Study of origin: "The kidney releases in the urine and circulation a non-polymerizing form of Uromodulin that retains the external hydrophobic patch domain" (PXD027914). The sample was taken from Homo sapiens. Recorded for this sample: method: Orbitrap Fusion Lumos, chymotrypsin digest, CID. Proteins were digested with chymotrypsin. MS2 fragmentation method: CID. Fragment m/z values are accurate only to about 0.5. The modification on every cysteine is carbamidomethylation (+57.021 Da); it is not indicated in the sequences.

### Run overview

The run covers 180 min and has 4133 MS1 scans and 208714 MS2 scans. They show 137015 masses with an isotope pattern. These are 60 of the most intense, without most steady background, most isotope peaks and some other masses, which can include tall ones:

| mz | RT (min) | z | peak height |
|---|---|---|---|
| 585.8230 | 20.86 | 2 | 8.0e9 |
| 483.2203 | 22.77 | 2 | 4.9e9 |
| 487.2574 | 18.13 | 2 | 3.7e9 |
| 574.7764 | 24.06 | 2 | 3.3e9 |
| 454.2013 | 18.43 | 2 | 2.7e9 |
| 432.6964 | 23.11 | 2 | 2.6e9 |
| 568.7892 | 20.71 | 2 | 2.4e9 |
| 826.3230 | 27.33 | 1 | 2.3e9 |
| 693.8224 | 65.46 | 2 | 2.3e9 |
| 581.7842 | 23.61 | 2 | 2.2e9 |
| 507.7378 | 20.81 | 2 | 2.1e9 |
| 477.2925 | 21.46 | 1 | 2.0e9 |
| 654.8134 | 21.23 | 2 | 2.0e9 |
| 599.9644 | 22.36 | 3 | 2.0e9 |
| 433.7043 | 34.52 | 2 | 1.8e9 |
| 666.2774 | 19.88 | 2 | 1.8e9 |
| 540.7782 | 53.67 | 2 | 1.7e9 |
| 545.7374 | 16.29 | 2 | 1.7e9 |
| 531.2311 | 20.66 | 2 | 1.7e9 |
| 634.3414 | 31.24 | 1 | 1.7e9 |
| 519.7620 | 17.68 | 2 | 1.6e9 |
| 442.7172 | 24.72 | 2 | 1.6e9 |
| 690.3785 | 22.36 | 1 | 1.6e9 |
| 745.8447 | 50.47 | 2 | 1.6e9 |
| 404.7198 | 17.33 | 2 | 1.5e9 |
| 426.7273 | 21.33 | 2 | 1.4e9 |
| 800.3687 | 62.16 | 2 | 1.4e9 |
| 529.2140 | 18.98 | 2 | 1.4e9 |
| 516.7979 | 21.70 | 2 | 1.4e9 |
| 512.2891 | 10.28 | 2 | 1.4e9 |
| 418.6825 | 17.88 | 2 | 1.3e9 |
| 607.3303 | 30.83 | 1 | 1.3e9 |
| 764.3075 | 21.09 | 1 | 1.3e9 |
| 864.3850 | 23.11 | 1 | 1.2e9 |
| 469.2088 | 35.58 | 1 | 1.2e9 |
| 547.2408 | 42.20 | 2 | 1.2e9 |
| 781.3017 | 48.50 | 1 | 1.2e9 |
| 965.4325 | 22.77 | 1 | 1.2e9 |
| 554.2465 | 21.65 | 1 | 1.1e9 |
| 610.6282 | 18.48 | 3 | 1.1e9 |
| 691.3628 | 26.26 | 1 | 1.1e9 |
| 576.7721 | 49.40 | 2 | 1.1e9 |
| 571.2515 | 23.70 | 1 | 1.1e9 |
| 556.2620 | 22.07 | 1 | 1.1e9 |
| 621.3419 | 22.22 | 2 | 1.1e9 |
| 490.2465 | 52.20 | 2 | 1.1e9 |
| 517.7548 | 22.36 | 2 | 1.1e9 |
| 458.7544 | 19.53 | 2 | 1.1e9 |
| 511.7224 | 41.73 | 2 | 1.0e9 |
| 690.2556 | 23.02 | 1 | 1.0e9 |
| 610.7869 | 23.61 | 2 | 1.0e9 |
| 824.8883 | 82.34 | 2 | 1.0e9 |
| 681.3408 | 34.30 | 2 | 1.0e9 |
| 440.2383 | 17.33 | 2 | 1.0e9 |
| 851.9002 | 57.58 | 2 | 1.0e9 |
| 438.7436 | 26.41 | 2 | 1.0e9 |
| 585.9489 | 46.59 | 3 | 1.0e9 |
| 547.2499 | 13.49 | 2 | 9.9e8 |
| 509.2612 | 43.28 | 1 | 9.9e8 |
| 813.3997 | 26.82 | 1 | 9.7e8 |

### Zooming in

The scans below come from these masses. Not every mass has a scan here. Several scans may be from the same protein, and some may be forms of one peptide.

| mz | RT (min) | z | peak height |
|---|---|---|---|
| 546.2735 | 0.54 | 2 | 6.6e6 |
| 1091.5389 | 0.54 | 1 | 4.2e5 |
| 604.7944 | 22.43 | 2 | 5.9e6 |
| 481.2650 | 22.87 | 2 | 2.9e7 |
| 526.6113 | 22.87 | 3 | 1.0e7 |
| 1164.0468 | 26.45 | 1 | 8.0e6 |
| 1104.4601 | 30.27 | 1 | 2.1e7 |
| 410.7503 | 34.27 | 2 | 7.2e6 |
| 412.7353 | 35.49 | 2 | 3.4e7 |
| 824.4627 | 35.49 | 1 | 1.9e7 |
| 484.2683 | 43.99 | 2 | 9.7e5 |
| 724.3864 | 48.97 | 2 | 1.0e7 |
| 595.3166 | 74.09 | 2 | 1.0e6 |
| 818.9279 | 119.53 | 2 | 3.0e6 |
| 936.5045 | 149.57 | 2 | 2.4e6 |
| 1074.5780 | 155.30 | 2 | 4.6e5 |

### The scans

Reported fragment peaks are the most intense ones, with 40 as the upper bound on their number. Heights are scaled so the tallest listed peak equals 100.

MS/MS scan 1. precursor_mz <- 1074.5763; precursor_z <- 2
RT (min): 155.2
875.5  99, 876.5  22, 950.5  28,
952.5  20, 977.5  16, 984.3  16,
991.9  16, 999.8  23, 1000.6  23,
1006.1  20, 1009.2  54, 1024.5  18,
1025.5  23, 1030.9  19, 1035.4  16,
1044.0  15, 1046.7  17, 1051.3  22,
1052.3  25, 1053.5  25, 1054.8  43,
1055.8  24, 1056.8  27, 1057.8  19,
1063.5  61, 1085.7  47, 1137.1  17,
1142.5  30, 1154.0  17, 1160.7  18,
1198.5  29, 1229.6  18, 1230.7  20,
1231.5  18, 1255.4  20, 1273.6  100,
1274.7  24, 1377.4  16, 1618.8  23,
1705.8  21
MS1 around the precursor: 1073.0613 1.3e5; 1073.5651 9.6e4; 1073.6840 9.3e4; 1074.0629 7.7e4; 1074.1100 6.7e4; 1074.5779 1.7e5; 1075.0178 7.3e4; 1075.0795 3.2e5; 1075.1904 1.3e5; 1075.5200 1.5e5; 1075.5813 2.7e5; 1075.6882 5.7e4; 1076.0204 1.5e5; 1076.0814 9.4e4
Peaks accounted for:
875.5,y8
1085.7,y10
950.5,b8
1063.5,b9
1160.7,b10
1273.6,b11
1618.8,b14
1705.8,b15
952.5,b17(2+)
1142.5,b10-H2O
1009.2,b18(2+) or y18-H2O(2+)
876.5,y8 M+1
1274.7,b11 M+1
Putative peptide: IYKN[Deamidated]VSEDLPLPTFSPTLL [80%]; or anything else [20%]
Protein: Cholesteryl ester transfer protein (CETP, P11597), if the peptide is right

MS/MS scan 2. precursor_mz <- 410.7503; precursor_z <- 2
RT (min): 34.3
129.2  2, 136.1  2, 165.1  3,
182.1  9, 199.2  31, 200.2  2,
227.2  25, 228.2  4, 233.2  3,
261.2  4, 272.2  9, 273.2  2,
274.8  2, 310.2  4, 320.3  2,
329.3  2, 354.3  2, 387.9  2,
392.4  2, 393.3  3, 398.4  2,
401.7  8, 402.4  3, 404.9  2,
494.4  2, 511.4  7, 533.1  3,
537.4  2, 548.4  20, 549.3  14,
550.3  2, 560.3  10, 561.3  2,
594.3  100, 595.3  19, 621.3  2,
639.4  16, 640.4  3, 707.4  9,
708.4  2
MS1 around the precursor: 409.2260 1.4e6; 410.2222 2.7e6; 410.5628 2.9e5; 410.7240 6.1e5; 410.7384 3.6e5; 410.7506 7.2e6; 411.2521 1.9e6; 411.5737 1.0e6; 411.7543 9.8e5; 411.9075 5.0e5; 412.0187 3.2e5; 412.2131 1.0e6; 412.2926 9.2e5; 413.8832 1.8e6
Peaks accounted for:
182.1,y1
310.2,y2
594.3,y5
707.4,y6
227.2,b2
511.4,b5
639.4,b6
165.1,y1-NH3
494.4,b5-NH3
199.2,a2
401.7,precursor-H2O(2+)
136.1,imm(Y)
595.3,y5 M+1
640.4,b6 M+1
708.4,y6 M+1
Putative peptide: LLGQVKY [99%]
Protein: Cholesteryl ester transfer protein (CETP, P11597)

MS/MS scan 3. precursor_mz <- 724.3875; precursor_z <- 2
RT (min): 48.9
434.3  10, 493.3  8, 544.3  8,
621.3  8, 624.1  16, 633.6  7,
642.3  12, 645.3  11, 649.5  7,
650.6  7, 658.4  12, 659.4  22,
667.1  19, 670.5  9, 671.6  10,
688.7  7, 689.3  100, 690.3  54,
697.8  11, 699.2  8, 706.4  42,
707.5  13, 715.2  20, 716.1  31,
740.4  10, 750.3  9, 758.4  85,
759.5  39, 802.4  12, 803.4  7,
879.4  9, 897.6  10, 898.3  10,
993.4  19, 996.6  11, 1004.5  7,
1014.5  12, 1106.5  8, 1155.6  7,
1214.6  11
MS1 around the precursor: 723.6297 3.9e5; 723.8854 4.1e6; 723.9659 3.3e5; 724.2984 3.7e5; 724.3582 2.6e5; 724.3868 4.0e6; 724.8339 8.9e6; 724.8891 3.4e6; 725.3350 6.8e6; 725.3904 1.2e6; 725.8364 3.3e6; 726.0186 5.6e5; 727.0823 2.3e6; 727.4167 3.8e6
Peaks accounted for:
434.3,y4
802.4,b8
1014.5,b10
1214.6,b12
758.4,y7-NH3
898.3,b9-NH3
996.6,b10-H2O
645.3,a7
715.2,precursor-H2O(2+)
759.5,y7-NH3 M+1
803.4,b8 M+1
Putative peptide: SIASSQVELVEAKS [60%]; or anything else [40%]
Protein: Cholesteryl ester transfer protein (CETP, P11597), if the peptide is right

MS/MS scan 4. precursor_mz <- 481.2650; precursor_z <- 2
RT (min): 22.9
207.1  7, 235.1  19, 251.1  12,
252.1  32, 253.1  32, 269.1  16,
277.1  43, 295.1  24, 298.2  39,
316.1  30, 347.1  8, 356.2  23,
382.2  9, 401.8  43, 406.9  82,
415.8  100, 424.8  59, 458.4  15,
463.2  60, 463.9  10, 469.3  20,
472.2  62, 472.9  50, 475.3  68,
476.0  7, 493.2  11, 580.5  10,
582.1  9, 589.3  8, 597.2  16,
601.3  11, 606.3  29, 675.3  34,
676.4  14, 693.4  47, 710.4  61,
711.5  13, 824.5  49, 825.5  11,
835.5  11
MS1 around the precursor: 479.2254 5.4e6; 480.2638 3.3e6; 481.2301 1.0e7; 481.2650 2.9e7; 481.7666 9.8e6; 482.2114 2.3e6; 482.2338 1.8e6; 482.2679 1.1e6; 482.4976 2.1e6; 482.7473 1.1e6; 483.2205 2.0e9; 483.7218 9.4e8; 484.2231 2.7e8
Peaks accounted for:
269.1,y2
356.2,y3
469.3,y4
597.2,y5
710.4,y6
824.5,y7
252.1,b2
493.2,b4
606.3,b5
693.4,b6
415.8,b7(2+)
251.1,y2-H2O
235.1,b2-NH3
475.3,b4-H2O
589.3,b5-NH3
472.2,precursor-H2O(2+)
711.5,y6 M+1
825.5,y7 M+1
Putative peptide: HNIQISHL [99%]
Protein: Cholesteryl ester transfer protein (CETP, P11597)

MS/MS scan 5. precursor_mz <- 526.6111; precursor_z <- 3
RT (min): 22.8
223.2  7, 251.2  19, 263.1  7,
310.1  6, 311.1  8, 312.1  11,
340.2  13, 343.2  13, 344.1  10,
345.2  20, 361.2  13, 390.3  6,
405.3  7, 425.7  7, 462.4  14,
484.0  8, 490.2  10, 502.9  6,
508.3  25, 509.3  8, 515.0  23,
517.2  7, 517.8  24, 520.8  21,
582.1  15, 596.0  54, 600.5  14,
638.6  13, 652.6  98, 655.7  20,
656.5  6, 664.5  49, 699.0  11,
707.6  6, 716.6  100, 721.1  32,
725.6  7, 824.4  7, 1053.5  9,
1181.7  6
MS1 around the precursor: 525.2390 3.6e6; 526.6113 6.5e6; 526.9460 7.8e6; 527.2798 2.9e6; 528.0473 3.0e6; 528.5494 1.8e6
Peaks accounted for:
600.5,y10(2+)
664.5,y11(2+)
721.1,y12(2+)
251.2,b2
425.7,b7(2+)
502.9,b9(2+)
596.0,b10(2+)
652.6,b11(2+)
716.6,b12(2+)
1181.7,y10-H2O
707.6,b12-H2O(2+)
223.2,a2
361.2,b6(2+) or b3-H2O
655.7,y11-H2O(2+) or y11-NH3(2+)
520.8,precursor-H2O(3+)
Putative peptide: HLQGEREPGWIKQ [99%]
Protein: Cholesteryl ester transfer protein (CETP, P11597)

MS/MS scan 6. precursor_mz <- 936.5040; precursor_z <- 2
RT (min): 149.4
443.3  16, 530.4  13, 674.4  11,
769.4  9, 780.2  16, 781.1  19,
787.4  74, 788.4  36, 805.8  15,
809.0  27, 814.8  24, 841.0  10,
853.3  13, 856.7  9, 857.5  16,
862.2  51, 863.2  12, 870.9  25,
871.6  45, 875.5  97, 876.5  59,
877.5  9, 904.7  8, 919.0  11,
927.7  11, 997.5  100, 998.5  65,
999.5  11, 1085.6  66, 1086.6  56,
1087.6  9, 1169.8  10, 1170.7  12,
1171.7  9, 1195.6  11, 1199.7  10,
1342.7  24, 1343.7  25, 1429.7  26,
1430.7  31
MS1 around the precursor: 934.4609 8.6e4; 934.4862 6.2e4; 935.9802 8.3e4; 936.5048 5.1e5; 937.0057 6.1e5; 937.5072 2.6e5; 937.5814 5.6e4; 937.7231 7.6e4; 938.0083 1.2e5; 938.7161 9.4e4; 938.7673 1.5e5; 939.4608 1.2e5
Peaks accounted for:
443.3,y4
530.4,y5
875.5,y8
1085.6,y10
674.4,b6
787.4,b7
997.5,b9
1195.6,b11
1342.7,b12
1429.7,b13
857.5,y8-H2O
769.4,b7-H2O
927.7,precursor-H2O(2+)
788.4,b7 M+1
876.5,y8 M+1
998.5,b9 M+1
1086.6,y10 M+1
1343.7,b12 M+1
Putative peptide: KN[Deamidated]VSEDLPLPTFSPTLL [80%]; or anything else [20%]
Protein: Cholesteryl ester transfer protein (CETP, P11597), if the peptide is right

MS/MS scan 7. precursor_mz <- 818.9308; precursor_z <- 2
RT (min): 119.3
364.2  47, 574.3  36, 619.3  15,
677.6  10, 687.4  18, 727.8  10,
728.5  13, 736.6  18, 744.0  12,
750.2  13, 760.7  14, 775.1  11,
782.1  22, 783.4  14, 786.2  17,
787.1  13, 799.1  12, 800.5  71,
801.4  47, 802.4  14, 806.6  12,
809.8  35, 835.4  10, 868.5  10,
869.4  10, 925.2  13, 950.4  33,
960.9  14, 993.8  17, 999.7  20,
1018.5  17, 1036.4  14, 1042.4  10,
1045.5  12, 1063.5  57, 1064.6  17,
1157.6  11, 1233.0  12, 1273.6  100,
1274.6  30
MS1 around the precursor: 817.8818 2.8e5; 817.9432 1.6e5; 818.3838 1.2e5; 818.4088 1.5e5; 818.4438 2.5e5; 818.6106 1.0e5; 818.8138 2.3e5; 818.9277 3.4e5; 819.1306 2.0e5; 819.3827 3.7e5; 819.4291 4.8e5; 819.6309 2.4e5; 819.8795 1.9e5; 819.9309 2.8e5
Peaks accounted for:
364.2,y3
574.3,y5
687.4,y6
802.4,y7
1018.5,y9
619.3,b5
835.4,b7
950.4,b8
1063.5,b9
1273.6,b11
736.6,b13(2+)
1045.5,b9-H2O
809.8,precursor-H2O(2+)
1064.6,b9 M+1
1274.6,b11 M+1
Putative peptide: IYKN[Deamidated]VSEDLPLPTF [95%]
Protein: Cholesteryl ester transfer protein (CETP, P11597)

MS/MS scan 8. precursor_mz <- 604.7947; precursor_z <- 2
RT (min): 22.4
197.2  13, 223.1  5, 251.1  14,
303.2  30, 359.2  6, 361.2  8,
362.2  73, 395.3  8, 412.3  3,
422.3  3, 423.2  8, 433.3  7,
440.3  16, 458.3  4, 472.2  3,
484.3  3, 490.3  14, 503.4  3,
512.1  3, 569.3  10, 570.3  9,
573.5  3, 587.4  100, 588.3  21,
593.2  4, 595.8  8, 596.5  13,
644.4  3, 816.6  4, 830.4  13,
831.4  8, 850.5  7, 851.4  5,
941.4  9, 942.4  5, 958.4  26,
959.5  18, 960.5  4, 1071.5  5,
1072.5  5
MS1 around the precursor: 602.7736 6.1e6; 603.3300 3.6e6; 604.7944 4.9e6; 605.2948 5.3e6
Peaks accounted for:
359.2,y3
644.4,y5
830.4,y7
958.4,y8
1071.5,y9
251.1,b2
850.5,b7
941.4,y8-NH3
361.2,b3-H2O
362.2,b3-NH3
223.1,a2
595.8,precursor-H2O(2+)
831.4,y7 M+1
942.4,y8-NH3 M+1
959.5,y8 M+1
Putative peptide: HLQGEREPGW [99%]
Protein: Cholesteryl ester transfer protein (CETP, P11597)

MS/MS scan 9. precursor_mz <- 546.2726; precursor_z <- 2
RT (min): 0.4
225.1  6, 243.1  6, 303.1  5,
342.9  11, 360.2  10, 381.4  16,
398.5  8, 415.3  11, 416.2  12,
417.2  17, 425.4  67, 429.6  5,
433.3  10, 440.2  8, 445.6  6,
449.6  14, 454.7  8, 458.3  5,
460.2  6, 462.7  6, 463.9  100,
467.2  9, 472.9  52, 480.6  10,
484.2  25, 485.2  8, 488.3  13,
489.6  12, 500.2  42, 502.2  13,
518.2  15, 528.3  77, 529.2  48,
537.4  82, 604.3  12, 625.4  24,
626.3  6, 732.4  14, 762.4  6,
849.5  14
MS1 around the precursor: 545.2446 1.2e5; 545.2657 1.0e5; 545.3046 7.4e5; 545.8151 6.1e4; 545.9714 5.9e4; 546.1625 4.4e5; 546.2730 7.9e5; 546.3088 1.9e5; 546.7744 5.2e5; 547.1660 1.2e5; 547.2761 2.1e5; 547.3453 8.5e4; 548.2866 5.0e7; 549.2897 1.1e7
Peaks accounted for:
303.1,y2
360.2,y3
488.3,y4
625.4,y5
762.4,y6
849.5,y7
425.4,y7(2+)
243.1,b2
467.2,b4
604.3,b5
732.4,b6
463.9,b8(2+)
225.1,b2-H2O
537.4,precursor-H2O(2+)
626.3,y5 M+1
Putative peptide: LESHHKGHF [99%]
Protein: Cholesteryl ester transfer protein (CETP, P11597)

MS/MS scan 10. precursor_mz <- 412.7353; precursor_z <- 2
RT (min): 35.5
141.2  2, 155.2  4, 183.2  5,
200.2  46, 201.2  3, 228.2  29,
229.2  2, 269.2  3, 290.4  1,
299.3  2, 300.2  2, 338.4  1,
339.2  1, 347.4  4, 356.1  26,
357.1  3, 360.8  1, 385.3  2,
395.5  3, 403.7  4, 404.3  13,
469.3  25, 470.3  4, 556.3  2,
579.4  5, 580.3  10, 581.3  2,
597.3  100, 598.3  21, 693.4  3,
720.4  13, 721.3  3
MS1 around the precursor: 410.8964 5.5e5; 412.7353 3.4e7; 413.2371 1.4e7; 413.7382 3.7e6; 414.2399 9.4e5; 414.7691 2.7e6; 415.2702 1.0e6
Against scan 4, the neutral mass is about 137.06 Da lighter. The peaks in common include that scan's y2 and y5. Shifted by that mass: that scan's b6 to 556.3 (b5 here).
Peaks accounted for:
269.2,y2
597.3,y5
228.2,b2
556.3,b5
579.4,y5-H2O
580.3,y5-NH3
200.2,a2
356.1,y3 or b3
469.3,y4 or b4
403.7,precursor-H2O(2+)
581.3,y5-NH3 M+1
598.3,y5 M+1
Putative peptide: NIQISHL [98%]
Protein: Cholesteryl ester transfer protein (CETP, P11597)

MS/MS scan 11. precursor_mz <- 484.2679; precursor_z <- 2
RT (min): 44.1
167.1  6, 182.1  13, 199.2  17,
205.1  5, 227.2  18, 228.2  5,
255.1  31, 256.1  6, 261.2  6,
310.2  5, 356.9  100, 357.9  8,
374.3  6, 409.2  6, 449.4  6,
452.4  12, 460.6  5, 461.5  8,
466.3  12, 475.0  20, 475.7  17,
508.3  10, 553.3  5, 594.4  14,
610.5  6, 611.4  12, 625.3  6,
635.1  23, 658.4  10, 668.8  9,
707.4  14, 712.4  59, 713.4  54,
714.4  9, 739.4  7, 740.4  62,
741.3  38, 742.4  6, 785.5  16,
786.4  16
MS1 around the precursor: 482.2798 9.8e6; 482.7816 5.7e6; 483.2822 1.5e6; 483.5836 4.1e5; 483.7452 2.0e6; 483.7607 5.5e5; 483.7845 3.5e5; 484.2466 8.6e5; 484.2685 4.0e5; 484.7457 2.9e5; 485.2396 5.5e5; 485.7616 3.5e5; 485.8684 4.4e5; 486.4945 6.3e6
Relative to scan 2, this peptide measures about 147.04 Da heavier. Recurring here: that scan's y1, y2, y5 and y6. Shifted by that mass: that scan's b2 to 374.3 (b3 here), b5 to 658.4 (b6 here), b6 to 786.4 (b7 here).
Peaks accounted for:
182.1,y1
310.2,y2
409.2,y3
594.4,y5
707.4,y6
261.2,b2
374.3,b3
658.4,b6
786.4,b7
Putative peptide: M[Oxidation]LLGQVKY [90%]
Protein: Cholesteryl ester transfer protein (CETP, P11597)

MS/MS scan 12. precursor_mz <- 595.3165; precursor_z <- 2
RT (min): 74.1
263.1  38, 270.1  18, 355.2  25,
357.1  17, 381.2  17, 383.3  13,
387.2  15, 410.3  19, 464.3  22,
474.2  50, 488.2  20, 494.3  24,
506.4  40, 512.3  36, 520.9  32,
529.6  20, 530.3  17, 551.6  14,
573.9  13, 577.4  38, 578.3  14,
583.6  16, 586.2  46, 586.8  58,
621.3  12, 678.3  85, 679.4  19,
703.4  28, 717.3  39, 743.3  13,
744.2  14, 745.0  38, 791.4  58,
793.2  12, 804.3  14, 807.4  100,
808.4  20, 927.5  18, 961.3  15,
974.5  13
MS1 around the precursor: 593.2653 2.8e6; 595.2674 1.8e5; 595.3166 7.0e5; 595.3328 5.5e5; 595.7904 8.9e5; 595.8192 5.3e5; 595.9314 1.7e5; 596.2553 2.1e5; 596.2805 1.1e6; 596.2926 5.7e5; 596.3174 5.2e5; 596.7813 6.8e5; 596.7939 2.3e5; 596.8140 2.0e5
Peaks accounted for:
263.1,y2
506.4,y4
621.3,y5
678.3,y6
791.4,y7
512.3,b5
927.5,b9
464.3,b9(2+)
488.2,y4-H2O
381.2,b4-H2O
494.3,b5-H2O
586.2,precursor-H2O(2+)
679.4,y6 M+1
Putative peptide: SPTLLGDSRML [99%]
Protein: Cholesteryl ester transfer protein (CETP, P11597)

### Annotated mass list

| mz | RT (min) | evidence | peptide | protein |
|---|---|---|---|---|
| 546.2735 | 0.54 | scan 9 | LESHHKGHF | CETP |
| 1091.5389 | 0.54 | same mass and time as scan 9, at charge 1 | LESHHKGHF | CETP |
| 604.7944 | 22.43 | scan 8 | HLQGEREPGW | CETP |
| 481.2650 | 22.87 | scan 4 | HNIQISHL | CETP |
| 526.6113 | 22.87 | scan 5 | HLQGEREPGWIKQ | CETP |
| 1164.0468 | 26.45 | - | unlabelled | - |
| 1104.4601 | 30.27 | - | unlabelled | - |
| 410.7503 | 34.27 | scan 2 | LLGQVKY | CETP |
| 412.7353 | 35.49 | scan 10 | NIQISHL | CETP |
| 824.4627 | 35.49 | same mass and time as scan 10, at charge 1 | NIQISHL | CETP |
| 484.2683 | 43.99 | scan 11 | M[Oxidation]LLGQVKY | CETP |
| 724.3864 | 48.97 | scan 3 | SIASSQVELVEAKS (uncertain) | CETP, if the peptide is right |
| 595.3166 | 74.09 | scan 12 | SPTLLGDSRML | CETP |
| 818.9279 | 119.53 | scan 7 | IYKN[Deamidated]VSEDLPLPTF | CETP |
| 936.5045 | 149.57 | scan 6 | KN[Deamidated]VSEDLPLPTFSPTLL (uncertain) | CETP, if the peptide is right |
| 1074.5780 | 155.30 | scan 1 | IYKN[Deamidated]VSEDLPLPTFSPTLL (uncertain) | CETP, if the peptide is right |

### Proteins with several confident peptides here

- Scans 2, 4, 5, 7, 8, 9, 10, 11 and 12: 9 peptides of Cholesteryl ester transfer protein (CETP, P11597). These scans cover residues 67-74, 77-84, 170-182 and 245-278 of its 493 residues. Scans 1, 3 and 6 may belong here too.